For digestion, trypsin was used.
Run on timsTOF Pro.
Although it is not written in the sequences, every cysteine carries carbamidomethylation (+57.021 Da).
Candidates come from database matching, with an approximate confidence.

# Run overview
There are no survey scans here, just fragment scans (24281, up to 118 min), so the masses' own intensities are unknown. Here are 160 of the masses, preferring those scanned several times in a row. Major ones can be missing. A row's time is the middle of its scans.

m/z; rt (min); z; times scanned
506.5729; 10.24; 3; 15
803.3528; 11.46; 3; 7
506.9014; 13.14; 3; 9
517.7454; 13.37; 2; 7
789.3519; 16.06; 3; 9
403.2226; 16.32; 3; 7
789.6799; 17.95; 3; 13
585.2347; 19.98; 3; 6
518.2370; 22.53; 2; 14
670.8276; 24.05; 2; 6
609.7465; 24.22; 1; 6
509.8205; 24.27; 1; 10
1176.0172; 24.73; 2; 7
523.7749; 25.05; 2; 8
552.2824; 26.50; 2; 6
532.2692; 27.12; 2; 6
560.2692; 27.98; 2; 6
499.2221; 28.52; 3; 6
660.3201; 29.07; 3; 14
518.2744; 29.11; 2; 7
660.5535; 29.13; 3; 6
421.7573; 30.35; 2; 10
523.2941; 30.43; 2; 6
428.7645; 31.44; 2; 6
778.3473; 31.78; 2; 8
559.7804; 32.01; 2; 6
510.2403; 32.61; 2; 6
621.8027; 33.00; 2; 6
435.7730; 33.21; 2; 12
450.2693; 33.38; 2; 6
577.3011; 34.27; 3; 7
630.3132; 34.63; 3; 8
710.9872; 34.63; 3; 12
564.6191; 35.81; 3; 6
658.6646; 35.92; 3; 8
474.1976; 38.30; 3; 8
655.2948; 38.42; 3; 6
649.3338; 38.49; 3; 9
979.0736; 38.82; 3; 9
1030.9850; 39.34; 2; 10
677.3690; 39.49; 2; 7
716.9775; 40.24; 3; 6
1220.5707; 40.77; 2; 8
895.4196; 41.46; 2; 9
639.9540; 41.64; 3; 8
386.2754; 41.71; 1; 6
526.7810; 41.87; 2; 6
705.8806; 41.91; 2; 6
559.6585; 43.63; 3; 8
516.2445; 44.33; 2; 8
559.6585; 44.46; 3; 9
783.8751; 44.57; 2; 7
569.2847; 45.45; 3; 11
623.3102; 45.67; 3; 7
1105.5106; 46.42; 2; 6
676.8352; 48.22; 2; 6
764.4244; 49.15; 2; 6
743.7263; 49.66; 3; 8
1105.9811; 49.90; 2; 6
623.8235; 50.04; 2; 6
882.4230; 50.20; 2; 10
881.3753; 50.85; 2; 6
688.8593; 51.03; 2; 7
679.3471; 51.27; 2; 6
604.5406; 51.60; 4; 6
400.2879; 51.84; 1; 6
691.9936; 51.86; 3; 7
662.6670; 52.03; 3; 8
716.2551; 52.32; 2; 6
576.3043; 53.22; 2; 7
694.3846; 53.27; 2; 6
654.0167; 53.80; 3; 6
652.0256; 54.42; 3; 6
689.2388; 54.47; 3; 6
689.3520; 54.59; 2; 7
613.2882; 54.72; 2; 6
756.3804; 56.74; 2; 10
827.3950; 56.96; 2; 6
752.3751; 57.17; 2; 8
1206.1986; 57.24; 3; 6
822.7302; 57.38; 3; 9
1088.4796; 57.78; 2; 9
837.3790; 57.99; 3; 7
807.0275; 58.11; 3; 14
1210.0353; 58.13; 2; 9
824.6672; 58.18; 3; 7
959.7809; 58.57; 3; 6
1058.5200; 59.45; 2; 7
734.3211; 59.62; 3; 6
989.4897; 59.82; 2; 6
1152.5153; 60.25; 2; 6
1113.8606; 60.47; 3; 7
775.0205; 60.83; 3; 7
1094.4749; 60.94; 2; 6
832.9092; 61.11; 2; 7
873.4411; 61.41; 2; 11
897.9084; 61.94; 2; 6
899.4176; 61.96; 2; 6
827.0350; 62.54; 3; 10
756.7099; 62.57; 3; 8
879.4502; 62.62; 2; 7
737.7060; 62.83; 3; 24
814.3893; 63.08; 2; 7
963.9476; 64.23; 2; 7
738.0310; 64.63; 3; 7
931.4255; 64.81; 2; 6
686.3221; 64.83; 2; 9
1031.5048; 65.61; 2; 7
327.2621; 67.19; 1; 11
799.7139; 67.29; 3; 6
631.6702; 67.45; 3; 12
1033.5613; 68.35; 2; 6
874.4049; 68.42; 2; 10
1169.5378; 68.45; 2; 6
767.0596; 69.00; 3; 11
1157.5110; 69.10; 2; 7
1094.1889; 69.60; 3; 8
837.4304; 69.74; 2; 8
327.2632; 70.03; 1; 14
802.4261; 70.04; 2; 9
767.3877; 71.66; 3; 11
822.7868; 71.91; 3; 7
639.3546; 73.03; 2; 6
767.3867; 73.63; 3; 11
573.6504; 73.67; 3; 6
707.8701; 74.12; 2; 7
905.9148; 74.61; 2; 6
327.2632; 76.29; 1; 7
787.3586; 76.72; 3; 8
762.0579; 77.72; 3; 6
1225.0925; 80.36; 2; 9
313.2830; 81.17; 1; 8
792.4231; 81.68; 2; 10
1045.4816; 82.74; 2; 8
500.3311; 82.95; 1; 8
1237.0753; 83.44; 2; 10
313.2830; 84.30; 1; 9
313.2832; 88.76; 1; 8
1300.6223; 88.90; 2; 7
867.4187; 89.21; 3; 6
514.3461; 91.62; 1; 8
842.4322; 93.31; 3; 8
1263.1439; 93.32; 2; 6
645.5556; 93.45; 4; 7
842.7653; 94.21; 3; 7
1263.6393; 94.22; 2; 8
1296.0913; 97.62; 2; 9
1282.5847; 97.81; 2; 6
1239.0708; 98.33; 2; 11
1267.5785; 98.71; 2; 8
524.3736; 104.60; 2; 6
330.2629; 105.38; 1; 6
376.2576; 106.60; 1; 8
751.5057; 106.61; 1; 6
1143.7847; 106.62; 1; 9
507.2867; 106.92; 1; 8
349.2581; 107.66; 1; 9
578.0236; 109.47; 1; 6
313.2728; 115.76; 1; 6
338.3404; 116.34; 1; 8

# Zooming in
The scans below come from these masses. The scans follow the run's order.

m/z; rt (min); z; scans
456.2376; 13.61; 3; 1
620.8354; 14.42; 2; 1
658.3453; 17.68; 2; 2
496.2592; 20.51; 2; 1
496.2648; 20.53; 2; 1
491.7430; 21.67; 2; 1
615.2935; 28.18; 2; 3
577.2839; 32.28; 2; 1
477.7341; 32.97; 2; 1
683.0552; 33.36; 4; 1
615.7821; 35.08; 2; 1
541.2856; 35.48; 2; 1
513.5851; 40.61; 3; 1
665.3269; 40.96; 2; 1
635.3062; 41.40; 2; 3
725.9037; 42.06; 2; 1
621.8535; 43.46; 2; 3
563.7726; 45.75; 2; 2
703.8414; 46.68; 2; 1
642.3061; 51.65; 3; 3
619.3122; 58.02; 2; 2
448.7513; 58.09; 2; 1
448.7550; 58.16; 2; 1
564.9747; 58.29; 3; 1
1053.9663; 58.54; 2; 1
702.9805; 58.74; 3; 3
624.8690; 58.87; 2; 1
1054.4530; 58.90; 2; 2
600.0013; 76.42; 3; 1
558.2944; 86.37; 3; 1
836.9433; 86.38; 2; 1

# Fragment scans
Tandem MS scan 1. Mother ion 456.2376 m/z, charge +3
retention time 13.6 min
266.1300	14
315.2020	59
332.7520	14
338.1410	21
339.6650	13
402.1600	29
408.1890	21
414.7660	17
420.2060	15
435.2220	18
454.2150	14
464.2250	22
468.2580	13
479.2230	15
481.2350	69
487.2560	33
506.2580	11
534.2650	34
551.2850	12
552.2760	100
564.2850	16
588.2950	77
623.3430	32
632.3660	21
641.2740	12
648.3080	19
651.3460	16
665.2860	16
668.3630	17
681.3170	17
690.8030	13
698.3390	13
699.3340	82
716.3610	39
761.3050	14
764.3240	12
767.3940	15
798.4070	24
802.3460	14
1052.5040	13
ID: TIHEAVQTGDPAK [very strong]
Interpreted peaks: 315.2020: y3, 402.1600: QTGD internal, 435.2220: y9-NH3++, 481.2350: b4, 487.2560: y5, 534.2650: b5-H2O, 552.2760: b5, 588.2950: y6, 651.3460: b6, 698.3390: y7-H2O, 699.3340: y7-NH3, 716.3610: y7, 798.4070: y8-NH3, 1052.5040: b10

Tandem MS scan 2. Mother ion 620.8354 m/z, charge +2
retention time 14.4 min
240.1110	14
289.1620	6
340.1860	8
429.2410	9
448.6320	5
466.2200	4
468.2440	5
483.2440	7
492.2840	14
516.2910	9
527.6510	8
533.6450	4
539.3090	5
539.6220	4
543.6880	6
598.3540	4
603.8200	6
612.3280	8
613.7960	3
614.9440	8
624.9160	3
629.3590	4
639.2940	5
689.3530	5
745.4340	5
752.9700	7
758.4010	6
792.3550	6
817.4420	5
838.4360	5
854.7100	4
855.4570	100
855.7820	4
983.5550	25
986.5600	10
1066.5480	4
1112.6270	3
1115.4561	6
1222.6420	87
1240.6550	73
ID: EQKPEIQVNR [strong]
Interpreted peaks: 289.1620: y2, 340.1860: PEI internal, 468.2440: b8-NH3++, 492.2840: y8++, 516.2910: y4, 612.3280: parent-NH3++, 758.4010: y6, 838.4360: y7-NH3, 855.4570: y7, 983.5550: y8, 1066.5480: b9, 1240.6550: parent

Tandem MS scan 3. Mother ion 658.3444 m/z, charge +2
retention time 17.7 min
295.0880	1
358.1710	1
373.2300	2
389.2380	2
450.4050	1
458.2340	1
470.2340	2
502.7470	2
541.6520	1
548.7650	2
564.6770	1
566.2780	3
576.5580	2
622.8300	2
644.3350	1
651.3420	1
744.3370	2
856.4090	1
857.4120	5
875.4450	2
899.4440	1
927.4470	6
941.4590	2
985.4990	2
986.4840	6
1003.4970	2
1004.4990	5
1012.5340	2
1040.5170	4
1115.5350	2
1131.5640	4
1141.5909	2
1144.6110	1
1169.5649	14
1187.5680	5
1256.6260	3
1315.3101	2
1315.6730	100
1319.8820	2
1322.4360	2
ID: ALQEAREEIEK [very strong]
Interpreted peaks: 389.2380: y3, 566.2780: y9++, 622.8300: y10++, 651.3420: b6-H2O, 927.4470: b8, 985.4990: y8-H2O, 986.4840: y8-NH3, 1003.4970: y8, 1012.5340: a9, 1040.5170: b9, 1131.5640: y9, 1169.5649: b10, 1315.6730: parent

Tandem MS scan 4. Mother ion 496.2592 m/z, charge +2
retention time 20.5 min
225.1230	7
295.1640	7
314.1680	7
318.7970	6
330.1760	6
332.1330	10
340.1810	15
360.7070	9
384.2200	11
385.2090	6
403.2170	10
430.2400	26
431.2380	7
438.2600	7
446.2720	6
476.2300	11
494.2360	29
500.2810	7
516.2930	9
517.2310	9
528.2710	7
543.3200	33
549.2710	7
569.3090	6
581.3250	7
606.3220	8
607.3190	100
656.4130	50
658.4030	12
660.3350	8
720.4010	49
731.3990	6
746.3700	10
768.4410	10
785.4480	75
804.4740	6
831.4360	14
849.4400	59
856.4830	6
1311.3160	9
ID: AAEIIM(ox)TAR [very strong]
Interpreted peaks: 314.1680: AEI internal, 330.1760: y3-NH3, 360.7070: y6++, 385.2090: b4, 430.2400: y4-CH4SO, 476.2300: y4-H2O, 494.2360: y4, 543.3200: y5-CH4SO, 581.3250: b6-CH4SO, 607.3190: y5, 720.4010: y6, 746.3700: b7, 785.4480: y7-CH4SO, 831.4360: y7-H2O, 849.4400: y7, 856.4830: y8-CH4SO

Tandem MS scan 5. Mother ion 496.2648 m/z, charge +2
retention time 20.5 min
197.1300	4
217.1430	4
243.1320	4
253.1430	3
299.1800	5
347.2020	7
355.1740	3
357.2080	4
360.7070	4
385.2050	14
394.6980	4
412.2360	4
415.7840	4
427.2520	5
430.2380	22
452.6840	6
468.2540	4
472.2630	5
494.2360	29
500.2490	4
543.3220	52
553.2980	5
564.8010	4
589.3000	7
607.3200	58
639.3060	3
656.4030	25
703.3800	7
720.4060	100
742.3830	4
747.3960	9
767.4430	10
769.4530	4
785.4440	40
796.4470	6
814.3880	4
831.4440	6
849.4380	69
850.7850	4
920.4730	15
The same precursor as scan 4 and at about the same time. Recurring here: scan 4's b4, y4, y5, y6, y6++ and y7.
ID: AAEIIM(ox)TAR [very strong]
Interpreted peaks: 243.1320: EI internal, 347.2020: y3, 360.7070: y6++, 385.2050: b4, 427.2520: AEII internal, 430.2380: y4-CH4SO, 494.2360: y4, 543.3220: y5-CH4SO, 589.3000: y5-H2O, 607.3200: y5, 656.4030: y6-CH4SO, 703.3800: y6-NH3, 720.4060: y6, 785.4440: y7-CH4SO, 831.4440: y7-H2O, 849.4380: y7, 920.4730: y8

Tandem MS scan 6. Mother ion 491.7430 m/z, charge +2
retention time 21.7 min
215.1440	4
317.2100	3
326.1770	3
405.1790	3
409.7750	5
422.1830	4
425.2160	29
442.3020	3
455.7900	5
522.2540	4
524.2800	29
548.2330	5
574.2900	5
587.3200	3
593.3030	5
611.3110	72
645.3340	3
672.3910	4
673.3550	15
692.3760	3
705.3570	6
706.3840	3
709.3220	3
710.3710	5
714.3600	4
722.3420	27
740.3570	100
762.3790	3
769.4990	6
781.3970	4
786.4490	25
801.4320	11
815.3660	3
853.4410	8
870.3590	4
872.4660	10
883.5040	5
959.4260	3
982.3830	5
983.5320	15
ID: EIESVYSR [very strong]
Interpreted peaks: 425.2160: y3, 524.2800: y4, 593.3030: y5-H2O, 611.3110: y5, 722.3420: y6-H2O, 740.3570: y6, 853.4410: y7

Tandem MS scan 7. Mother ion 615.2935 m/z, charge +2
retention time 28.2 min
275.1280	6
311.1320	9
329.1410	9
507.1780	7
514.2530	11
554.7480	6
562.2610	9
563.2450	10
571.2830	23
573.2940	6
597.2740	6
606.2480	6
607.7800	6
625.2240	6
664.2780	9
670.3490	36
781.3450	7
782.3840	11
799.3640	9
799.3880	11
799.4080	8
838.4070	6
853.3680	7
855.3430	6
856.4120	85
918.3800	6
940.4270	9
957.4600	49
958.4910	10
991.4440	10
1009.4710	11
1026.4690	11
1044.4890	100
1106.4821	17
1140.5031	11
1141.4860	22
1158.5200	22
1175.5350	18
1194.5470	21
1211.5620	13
ID: ANSTGEVNYFK [very strong]
Interpreted peaks: 571.2830: y4, 670.3490: y5, 799.3880: y6, 838.4070: y7-H2O, 856.4120: y7, 918.3800: b9-H2O, 940.4270: y8-NH3, 957.4600: y8, 1044.4890: y9

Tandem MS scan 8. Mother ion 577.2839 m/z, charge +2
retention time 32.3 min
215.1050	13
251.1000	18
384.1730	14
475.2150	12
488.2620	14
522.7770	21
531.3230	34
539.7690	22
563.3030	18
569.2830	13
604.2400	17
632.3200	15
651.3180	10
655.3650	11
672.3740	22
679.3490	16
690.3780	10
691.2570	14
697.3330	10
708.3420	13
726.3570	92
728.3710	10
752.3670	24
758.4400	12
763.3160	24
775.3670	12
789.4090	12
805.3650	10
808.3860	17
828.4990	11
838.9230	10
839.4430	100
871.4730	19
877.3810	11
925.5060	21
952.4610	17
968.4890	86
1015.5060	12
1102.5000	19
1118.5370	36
ID: GQEIYDTISK [strong]
Interpreted peaks: 539.7690: y9-H2O++, 563.3030: y5, 726.3570: y6, 839.4430: y7, 968.4890: y8

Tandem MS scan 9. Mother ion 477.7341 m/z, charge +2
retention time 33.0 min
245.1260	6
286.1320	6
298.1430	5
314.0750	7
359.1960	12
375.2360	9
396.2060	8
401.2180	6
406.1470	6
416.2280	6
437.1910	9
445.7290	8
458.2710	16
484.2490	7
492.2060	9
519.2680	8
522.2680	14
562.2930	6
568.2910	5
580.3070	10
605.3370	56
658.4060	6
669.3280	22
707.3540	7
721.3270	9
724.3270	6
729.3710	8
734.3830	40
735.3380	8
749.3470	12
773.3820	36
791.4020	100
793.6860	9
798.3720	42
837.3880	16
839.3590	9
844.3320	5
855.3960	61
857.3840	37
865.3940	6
ID: VGEFM(ox)LSR [strong]
Interpreted peaks: 245.1260: y2-NH3, 286.1320: b3, 375.2360: y3, 458.2710: y4-CH4SO, 522.2680: y4, 605.3370: y5-CH4SO, 669.3280: y5, 791.4020: y7-CH4SO, 798.3720: y6, 837.3880: y7-H2O, 855.3960: y7

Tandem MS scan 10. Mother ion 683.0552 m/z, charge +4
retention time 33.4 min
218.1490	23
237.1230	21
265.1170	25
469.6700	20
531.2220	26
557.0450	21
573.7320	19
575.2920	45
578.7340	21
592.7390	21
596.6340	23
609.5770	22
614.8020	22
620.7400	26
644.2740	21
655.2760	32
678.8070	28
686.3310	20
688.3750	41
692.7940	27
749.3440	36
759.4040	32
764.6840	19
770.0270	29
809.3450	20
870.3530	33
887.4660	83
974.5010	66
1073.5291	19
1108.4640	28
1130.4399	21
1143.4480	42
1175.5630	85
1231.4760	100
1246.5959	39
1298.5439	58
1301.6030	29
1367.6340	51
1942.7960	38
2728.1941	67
ID: SN(deam)GYANSHASSATYAASNSGAALHGYAK [moderate]; alternatively SNGYAN(deam)SHASSATYAASNSGAALHGYAK [very weak]
The doubt is over which residue is modified.
Interpreted peaks, taking the likeliest candidate: 218.1490: y2, 237.1230: TY-CO internal, 265.1170: TY internal, 575.2920: y5, 614.8020: y13-H2O++, 678.8070: parent-NH3++++, 688.3750: y6, 759.4040: y7, 887.4660: y9, 974.5010: y10, 1130.4399: b12-H2O, 1175.5630: y12, 1231.4760: b13-H2O, 1246.5959: y13

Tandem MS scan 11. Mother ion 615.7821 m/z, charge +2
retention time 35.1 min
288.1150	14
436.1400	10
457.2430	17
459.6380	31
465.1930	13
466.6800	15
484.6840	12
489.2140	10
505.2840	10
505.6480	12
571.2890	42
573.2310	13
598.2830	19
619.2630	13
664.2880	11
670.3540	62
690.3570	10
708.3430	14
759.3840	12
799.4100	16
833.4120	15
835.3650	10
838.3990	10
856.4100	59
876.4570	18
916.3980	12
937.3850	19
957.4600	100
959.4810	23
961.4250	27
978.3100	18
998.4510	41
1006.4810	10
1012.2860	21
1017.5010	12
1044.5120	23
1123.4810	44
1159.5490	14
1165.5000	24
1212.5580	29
Compared with scan 7, this peptide measures about 0.98 Da heavier. Recurring here: scan 7's y4, y5, y7, y8 and y9.
ID: AN(deam)STGEVNYFK [strong]
Interpreted peaks: 457.2430: y3, 571.2890: y4, 670.3540: y5, 799.4100: y6, 838.3990: y7-H2O, 856.4100: y7, 937.3850: b9, 957.4600: y8, 1044.5120: y9, 1159.5490: y10

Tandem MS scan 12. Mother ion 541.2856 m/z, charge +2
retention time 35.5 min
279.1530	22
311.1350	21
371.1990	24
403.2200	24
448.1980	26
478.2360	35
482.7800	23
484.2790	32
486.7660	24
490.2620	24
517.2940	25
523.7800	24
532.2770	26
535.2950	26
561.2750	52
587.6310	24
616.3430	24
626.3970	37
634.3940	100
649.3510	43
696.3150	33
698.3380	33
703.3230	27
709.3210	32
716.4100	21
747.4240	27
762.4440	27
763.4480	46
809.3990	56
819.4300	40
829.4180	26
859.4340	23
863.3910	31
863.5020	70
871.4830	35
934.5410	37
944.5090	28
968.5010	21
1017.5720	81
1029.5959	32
ID: M(ox)ATQLFLNK [very strong]
Interpreted peaks: 561.2750: b5, 634.3940: y5, 863.5020: y7, 934.5410: y8

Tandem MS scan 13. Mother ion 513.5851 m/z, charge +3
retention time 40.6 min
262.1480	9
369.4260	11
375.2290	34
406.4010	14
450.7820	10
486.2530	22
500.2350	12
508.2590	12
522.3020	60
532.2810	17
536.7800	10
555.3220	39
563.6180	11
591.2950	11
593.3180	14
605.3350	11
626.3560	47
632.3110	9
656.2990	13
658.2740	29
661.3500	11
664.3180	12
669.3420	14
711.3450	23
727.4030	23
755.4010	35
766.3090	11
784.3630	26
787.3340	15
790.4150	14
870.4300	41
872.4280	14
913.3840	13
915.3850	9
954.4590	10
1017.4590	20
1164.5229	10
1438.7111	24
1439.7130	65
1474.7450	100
ID: VIRADAEDM(ox)FLSR [very strong]
Interpreted peaks: 262.1480: y2, 375.2290: y3, 500.2350: b9-H2O++, 522.3020: y4, 555.3220: b5, 605.3350: y5-CH4SO, 626.3560: b6, 669.3420: y5, 711.3450: y12-H2O++, 727.4030: a7, 755.4010: b7, 784.3630: y6, 870.4300: b8, 1017.4590: b9, 1164.5229: b10, 1439.7130: y12

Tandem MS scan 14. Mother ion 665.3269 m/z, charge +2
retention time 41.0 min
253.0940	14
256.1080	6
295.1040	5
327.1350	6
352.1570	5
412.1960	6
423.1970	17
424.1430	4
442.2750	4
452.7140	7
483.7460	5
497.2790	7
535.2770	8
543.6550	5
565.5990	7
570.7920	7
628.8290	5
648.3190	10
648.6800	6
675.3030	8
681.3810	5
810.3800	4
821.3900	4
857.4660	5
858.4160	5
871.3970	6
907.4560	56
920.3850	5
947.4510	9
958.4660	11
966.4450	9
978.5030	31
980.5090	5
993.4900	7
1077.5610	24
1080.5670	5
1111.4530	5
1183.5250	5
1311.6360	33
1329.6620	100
ID: DHVAPWQSVYK [strong]
Interpreted peaks: 253.0940: b2, 352.1570: b3, 412.1960: PWQ internal, 423.1970: b4, 907.4560: y7, 978.5030: y8, 1077.5610: y9, 1183.5250: b10

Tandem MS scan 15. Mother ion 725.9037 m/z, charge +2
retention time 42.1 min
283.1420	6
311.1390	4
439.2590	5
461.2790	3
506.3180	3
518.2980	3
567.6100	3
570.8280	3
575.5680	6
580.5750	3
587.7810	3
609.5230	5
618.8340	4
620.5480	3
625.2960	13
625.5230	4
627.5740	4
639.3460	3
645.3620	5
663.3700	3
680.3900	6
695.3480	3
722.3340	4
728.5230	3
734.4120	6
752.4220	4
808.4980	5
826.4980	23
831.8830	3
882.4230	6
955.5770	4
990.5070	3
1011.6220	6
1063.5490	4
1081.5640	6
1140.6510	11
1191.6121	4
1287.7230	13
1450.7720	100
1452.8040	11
ID: YFEGKPVIEQIK [very strong]
Interpreted peaks: 283.1420: a2, 311.1390: b2, 506.3180: y9++, 570.8280: y10++, 587.7810: b10-NH3++, 625.2960: b5, 808.4980: y7-H2O, 826.4980: y7, 1011.6220: y9, 1063.5490: b9, 1140.6510: y10, 1191.6121: b10, 1287.7230: y11

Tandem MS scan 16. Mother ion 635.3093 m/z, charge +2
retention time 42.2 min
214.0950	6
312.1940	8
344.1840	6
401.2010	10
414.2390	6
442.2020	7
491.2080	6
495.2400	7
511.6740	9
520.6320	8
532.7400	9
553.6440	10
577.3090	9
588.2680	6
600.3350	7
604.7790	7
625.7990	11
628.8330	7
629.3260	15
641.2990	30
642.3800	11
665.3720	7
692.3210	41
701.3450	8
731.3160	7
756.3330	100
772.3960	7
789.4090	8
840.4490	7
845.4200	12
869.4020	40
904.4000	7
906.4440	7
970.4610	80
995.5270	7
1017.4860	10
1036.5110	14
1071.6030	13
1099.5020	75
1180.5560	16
ID: AVETIDFM(ox)TAR [very strong]
Interpreted peaks: 401.2010: b4, 577.3090: y5-CH4SO, 641.2990: y5, 756.3330: y6, 869.4020: y7, 970.4610: y8, 1099.5020: y9, 1180.5560: y10-H2O

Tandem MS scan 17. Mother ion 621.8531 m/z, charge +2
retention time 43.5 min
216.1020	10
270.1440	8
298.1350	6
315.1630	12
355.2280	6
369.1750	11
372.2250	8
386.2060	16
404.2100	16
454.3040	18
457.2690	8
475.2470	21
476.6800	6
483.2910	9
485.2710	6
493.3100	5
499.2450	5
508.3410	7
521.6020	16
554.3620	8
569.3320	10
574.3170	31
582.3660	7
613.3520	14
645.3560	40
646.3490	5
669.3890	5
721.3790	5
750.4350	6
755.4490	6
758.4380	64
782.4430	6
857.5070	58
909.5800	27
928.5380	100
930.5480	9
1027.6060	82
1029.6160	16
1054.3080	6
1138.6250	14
ID: SQVAVLAVAGAEK [very strong]
Interpreted peaks: 216.1020: b2, 298.1350: b3-NH3, 315.1630: b3, 369.1750: b4-NH3, 386.2060: b4, 404.2100: y4, 475.2470: y5, 485.2710: b5, 569.3320: y12-H2O++, 574.3170: y6, 613.3520: parent-NH3++, 645.3560: y7, 669.3890: b7, 758.4380: y8, 857.5070: y9, 928.5380: y10, 1027.6060: y11, 1138.6250: y12-NH3

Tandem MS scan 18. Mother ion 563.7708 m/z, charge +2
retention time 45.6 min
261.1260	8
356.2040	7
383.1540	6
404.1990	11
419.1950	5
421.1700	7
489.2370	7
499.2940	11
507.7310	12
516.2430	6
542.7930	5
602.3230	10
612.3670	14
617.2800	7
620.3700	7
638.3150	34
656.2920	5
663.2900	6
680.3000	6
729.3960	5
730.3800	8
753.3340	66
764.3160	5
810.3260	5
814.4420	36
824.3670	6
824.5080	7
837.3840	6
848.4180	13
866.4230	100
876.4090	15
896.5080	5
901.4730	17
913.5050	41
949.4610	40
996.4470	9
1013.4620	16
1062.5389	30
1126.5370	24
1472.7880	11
ID: LM(ox)LDSFAEGK [strong]
Interpreted peaks: 261.1260: b2, 356.2040: b3-H2O, 421.1700: DSFA internal, 489.2370: b4, 638.3150: y6, 730.3800: b7-CH4SO, 753.3340: y7, 848.4180: y8-H2O, 866.4230: y8, 949.4610: y9-CH4SO, 1013.4620: y9, 1126.5370: parent

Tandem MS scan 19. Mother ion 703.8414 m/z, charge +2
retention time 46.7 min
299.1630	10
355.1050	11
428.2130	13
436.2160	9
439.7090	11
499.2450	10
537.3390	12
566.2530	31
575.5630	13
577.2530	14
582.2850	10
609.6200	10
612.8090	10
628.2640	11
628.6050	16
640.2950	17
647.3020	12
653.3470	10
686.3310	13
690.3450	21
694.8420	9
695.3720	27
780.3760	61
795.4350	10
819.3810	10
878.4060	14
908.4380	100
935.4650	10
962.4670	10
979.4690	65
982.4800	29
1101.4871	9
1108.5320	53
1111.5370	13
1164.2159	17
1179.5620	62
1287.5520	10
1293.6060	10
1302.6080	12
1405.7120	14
ID: LNAEAGATIEFDR [very strong]
Interpreted peaks: 428.2130: b4, 499.2450: b5, 566.2530: y4, 647.3020: y12++, 694.8420: parent-H2O++, 780.3760: y6, 908.4380: y8, 962.4670: y9-NH3, 979.4690: y9, 1108.5320: y10, 1179.5620: y11, 1293.6060: y12

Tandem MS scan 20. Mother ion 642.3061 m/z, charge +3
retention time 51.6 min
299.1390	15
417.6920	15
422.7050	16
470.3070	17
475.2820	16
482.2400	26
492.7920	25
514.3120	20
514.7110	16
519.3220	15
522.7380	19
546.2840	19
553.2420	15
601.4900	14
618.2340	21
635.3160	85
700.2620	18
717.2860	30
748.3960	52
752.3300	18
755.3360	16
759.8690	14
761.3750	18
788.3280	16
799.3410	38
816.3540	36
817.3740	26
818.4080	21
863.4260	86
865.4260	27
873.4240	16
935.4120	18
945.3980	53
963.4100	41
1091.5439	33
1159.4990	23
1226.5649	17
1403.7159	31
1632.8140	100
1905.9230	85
ID: EYNDRGVEVDICALGSK [very strong]
Interpreted peaks: 417.6920: b7++, 475.2820: y5, 522.7380: b9-H2O++, 546.2840: y10++, 635.3160: y6, 717.2860: b6-H2O, 748.3960: y7, 752.3300: b13-H2O++, 759.8690: y14++, 816.3540: b7-H2O, 863.4260: y8, 935.4120: a8, 945.3980: b8-H2O, 963.4100: b8, 1091.5439: y10, 1159.4990: b10-H2O, 1403.7159: y13, 1632.8140: y15

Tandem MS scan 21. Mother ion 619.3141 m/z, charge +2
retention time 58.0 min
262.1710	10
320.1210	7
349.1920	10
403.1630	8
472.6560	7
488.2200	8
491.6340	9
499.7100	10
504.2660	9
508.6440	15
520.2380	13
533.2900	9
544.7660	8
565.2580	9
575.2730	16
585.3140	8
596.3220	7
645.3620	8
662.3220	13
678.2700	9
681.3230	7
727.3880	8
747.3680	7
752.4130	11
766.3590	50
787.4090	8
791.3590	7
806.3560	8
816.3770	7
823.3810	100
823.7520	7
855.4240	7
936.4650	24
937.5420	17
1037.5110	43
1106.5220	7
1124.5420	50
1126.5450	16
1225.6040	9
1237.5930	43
ID: ISTIGFDLDEK [very strong]
Interpreted peaks: 320.1210: GFD internal, 504.2660: y4, 766.3590: y6, 806.3560: y7-NH3, 823.3810: y7, 936.4650: y8, 1037.5110: y9, 1124.5420: y10

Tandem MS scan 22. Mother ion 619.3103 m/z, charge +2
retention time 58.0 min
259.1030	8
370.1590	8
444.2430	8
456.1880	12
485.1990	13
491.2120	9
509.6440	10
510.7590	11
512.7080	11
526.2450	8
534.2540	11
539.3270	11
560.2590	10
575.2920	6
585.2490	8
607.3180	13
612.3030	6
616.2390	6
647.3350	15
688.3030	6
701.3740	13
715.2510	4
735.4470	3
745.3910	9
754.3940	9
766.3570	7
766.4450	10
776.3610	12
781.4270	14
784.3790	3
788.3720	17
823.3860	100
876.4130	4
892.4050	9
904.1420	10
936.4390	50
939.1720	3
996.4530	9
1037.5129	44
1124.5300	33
Same precursor as scan 21 and at about the same time. The peaks in common include scan 21's y6, y7, y9 and y10.
ID: ISTIGFDLDEK [strong]
Interpreted peaks: 491.2120: FDLD internal, 766.3570: y6, 823.3860: y7, 1037.5129: y9, 1124.5300: y10

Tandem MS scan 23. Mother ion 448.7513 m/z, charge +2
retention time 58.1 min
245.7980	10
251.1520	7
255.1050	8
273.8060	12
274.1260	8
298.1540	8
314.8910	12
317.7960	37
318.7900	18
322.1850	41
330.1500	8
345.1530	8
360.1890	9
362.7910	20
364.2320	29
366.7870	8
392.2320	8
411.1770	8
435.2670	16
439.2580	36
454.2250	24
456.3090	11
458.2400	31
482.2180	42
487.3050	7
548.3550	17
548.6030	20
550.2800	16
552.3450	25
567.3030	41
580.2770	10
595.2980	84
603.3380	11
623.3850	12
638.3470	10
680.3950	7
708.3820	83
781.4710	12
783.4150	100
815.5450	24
ID: LCALHLLG [very strong]
Interpreted peaks: 274.1260: b2, 298.1540: b5++, 322.1850: ALH internal, 345.1530: b3, 364.2320: LHL internal, 435.2670: ALHL internal, 439.2580: y4, 458.2400: b4, 482.2180: CALH internal, 552.3450: y5, 567.3030: a5, 595.2980: b5, 623.3850: y6, 708.3820: b6, 783.4150: y7

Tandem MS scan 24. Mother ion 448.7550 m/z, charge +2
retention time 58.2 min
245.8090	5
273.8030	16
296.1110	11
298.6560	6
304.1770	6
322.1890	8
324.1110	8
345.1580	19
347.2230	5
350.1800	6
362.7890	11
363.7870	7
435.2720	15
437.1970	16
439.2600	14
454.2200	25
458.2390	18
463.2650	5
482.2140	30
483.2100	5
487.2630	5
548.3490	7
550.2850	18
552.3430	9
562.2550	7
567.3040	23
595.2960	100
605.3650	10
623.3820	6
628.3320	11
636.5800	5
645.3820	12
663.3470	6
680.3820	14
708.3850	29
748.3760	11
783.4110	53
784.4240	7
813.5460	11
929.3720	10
Same precursor as scan 23 and at about the same time. Recurring here: that scan's b3, b4, b5, b6, y4, y5, y6 and y7.
ID: LCALHLLG [very strong]
Interpreted peaks: 345.1580: b3, 439.2600: y4, 458.2390: b4, 482.2140: CALH internal, 552.3430: y5, 567.3040: a5, 595.2960: b5, 623.3820: y6, 680.3820: a6, 708.3850: b6, 783.4110: y7

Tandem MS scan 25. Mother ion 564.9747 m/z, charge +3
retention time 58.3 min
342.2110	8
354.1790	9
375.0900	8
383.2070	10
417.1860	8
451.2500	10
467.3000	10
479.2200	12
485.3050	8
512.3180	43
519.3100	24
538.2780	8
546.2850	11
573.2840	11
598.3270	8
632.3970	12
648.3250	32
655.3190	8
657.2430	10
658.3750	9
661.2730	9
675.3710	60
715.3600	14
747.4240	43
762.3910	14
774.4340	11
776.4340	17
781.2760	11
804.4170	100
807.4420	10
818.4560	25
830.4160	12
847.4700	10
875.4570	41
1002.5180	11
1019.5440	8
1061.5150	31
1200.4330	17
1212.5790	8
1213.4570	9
ID: RLIEYEAADLTTLGK [very strong]
Interpreted peaks: 512.3180: b4, 519.3100: y5, 632.3970: y6, 675.3710: b5, 747.4240: y7, 804.4170: b6, 818.4560: y8, 875.4570: b7, 1061.5150: b9

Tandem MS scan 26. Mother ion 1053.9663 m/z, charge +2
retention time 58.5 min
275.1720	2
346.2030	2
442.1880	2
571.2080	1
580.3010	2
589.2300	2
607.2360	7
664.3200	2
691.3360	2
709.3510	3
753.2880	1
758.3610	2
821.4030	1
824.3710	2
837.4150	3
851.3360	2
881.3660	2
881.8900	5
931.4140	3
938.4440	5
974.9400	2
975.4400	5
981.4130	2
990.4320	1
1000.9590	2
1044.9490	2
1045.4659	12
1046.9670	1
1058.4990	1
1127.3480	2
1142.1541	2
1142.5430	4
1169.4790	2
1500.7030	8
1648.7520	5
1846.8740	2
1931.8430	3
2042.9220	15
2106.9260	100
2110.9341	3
ID: SASVDM(ox)PFNGFTQEAYAQK [very strong]
Interpreted peaks: 275.1720: y2, 346.2030: y3, 442.1880: b5-H2O, 580.3010: y5, 589.2300: b6-H2O, 607.2360: b6, 691.3360: y6-H2O, 709.3510: y6, 824.3710: y14++, 837.4150: y7, 881.8900: y15++, 931.4140: y16++, 938.4440: y8, 974.9400: y17++, 975.4400: y17++ 13C, 1044.9490: parent-H2O++, 1045.4659: parent-NH3++, 1142.5430: y10, 1169.4790: b11, 1500.7030: y13, 1931.8430: y17-NH3, 2106.9260: parent

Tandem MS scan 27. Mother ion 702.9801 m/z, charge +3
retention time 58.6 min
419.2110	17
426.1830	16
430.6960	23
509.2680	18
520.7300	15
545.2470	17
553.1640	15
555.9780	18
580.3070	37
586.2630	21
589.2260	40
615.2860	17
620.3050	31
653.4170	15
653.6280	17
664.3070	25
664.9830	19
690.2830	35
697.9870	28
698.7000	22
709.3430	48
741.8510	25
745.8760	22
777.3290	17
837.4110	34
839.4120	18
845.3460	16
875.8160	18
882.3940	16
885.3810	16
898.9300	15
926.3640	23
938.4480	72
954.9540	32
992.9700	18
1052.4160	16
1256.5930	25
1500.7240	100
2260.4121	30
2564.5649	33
The same neutral mass as scan 26, at another charge and at about the same time. Recurring here: scan 26's y5, y6, y7, y8 and y13.
ID: SASVDM(ox)PFNGFTQEAYAQK [strong]
Interpreted peaks: 419.2110: y7++, 509.2680: y4, 580.3070: y5, 589.2260: b6-H2O, 664.3070: PFNGFT internal, 709.3430: y6, 741.8510: y13-H2O++, 837.4110: y7, 938.4480: y8, 1256.5930: y11, 1500.7240: y13

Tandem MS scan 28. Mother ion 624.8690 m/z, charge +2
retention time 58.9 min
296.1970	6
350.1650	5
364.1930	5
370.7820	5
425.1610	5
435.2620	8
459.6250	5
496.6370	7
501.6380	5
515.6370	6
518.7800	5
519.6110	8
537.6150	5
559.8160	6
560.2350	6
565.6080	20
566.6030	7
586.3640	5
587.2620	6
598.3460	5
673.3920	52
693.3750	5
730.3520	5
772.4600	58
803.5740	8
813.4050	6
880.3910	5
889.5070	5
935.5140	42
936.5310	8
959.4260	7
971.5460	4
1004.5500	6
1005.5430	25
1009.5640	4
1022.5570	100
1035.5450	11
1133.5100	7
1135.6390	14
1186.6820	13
ID: IISYVSNALIR [very strong]
Interpreted peaks: 296.1970: b3-H2O, 559.8160: y10-NH3++, 586.3640: y5, 673.3920: y6, 772.4600: y7, 935.5140: y8, 1004.5500: y9-H2O, 1005.5430: y9-NH3, 1022.5570: y9, 1135.6390: y10

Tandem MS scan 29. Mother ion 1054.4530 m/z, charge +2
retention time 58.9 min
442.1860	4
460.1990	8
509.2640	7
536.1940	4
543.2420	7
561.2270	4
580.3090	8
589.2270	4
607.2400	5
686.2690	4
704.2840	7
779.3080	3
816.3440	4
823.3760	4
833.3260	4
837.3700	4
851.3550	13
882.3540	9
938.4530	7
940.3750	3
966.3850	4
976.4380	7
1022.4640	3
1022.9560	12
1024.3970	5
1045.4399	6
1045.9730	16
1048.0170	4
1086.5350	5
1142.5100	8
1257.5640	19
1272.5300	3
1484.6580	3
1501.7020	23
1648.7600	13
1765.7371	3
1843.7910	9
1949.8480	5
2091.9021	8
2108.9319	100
Relative to scan 27, this peptide measures about 0.97 Da heavier. Shared peaks include scan 27's y4, y5 and y8. Moved by the same mass: scan 27's y11 to 1257.5640, y13 to 1501.7020.
ID: SASVDM(ox)PFN(deam)GFTQEAYAQK [very strong]
Interpreted peaks: 442.1860: b5-H2O, 460.1990: b5, 509.2640: y4, 543.2420: b6-CH4SO, 580.3090: y5, 589.2270: b6-H2O, 607.2400: b6, 686.2690: b7-H2O, 704.2840: b7, 816.3440: y14-NH3++, 851.3550: b8, 938.4530: y8, 966.3850: b9, 1022.4640: parent-CH4SO++, 1045.4399: parent-H2O++, 1045.9730: parent-NH3++, 1257.5640: y11, 1484.6580: y13-NH3, 1501.7020: y13, 1648.7600: y14, 1949.8480: y17

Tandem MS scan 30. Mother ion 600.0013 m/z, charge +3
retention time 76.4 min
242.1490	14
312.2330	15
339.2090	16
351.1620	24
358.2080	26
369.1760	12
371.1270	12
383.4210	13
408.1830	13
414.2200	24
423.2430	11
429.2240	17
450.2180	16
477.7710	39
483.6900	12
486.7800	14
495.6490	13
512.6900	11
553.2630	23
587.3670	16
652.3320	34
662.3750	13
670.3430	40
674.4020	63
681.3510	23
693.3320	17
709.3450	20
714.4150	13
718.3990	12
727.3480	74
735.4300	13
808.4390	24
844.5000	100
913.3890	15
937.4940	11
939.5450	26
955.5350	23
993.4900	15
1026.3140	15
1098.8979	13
ID: unidentified

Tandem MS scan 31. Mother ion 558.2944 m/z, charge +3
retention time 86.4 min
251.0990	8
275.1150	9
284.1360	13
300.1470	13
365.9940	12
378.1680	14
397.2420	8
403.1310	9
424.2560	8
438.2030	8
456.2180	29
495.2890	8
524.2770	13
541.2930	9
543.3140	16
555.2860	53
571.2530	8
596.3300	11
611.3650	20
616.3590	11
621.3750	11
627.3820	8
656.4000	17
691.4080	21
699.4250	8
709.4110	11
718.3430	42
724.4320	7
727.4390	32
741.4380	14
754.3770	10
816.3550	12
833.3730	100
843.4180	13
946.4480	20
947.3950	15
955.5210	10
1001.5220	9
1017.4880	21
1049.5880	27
ID: ITTVQLAIDYVTAHQ [very strong]
Interpreted peaks: 284.1360: y2, 397.2420: b4-H2O, 438.2030: y4-H2O, 456.2180: y4, 543.3140: b5, 555.2860: y5, 656.4000: b6, 709.4110: b7-H2O, 718.3430: y6, 727.4390: b7, 816.3550: y7-NH3, 833.3730: y7, 946.4480: y8, 1017.4880: y9

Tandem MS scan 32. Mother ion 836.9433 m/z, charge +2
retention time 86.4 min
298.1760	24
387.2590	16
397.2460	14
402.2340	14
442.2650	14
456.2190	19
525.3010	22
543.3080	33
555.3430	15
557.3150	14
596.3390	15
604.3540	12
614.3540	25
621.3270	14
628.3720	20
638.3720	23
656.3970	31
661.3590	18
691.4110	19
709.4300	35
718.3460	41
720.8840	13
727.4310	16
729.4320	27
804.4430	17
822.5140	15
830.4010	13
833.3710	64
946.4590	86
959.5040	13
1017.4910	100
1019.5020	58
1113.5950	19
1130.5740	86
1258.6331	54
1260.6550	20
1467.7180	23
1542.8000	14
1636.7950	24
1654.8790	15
The same neutral mass as scan 31, at another charge and at about the same time. The peaks in common include that scan's b5, b6, b7, y4, y6, y7, y8 and y9.
ID: ITTVQLAIDYVTAHQ [very strong]
Interpreted peaks: 298.1760: b3-H2O, 397.2460: b4-H2O, 442.2650: TVQL internal, 456.2190: y4, 525.3010: b5-H2O, 543.3080: b5, 656.3970: b6, 718.3460: y6, 727.4310: b7, 833.3710: y7, 946.4590: y8, 1017.4910: y9, 1130.5740: y10, 1258.6331: y11

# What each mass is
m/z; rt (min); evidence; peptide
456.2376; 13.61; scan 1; TIHEAVQTGDPAK
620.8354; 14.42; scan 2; EQKPEIQVNR
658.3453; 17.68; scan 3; ALQEAREEIEK
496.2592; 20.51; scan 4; AAEIIM(ox)TAR
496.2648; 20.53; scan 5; AAEIIM(ox)TAR
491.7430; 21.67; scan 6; EIESVYSR
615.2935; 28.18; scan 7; ANSTGEVNYFK
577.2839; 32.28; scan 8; GQEIYDTISK
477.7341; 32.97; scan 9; VGEFM(ox)LSR
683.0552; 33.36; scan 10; SN(deam)GYANSHASSATYAASNSGAALHGYAK (uncertain)
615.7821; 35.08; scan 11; AN(deam)STGEVNYFK
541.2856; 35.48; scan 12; M(ox)ATQLFLNK
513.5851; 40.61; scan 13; VIRADAEDM(ox)FLSR
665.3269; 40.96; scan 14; DHVAPWQSVYK
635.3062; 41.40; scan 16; AVETIDFM(ox)TAR
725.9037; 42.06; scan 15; YFEGKPVIEQIK
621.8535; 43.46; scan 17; SQVAVLAVAGAEK
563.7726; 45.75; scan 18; LM(ox)LDSFAEGK
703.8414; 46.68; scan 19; LNAEAGATIEFDR
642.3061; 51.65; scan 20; EYNDRGVEVDICALGSK
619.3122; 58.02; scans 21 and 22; ISTIGFDLDEK
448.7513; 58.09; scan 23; LCALHLLG
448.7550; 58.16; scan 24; LCALHLLG
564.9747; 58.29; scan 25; RLIEYEAADLTTLGK
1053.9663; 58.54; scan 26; SASVDM(ox)PFNGFTQEAYAQK
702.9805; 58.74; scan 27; SASVDM(ox)PFNGFTQEAYAQK
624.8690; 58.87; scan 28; IISYVSNALIR
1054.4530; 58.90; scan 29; SASVDM(ox)PFN(deam)GFTQEAYAQK
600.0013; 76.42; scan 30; unknown
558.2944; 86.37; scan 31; ITTVQLAIDYVTAHQ
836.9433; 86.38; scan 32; ITTVQLAIDYVTAHQ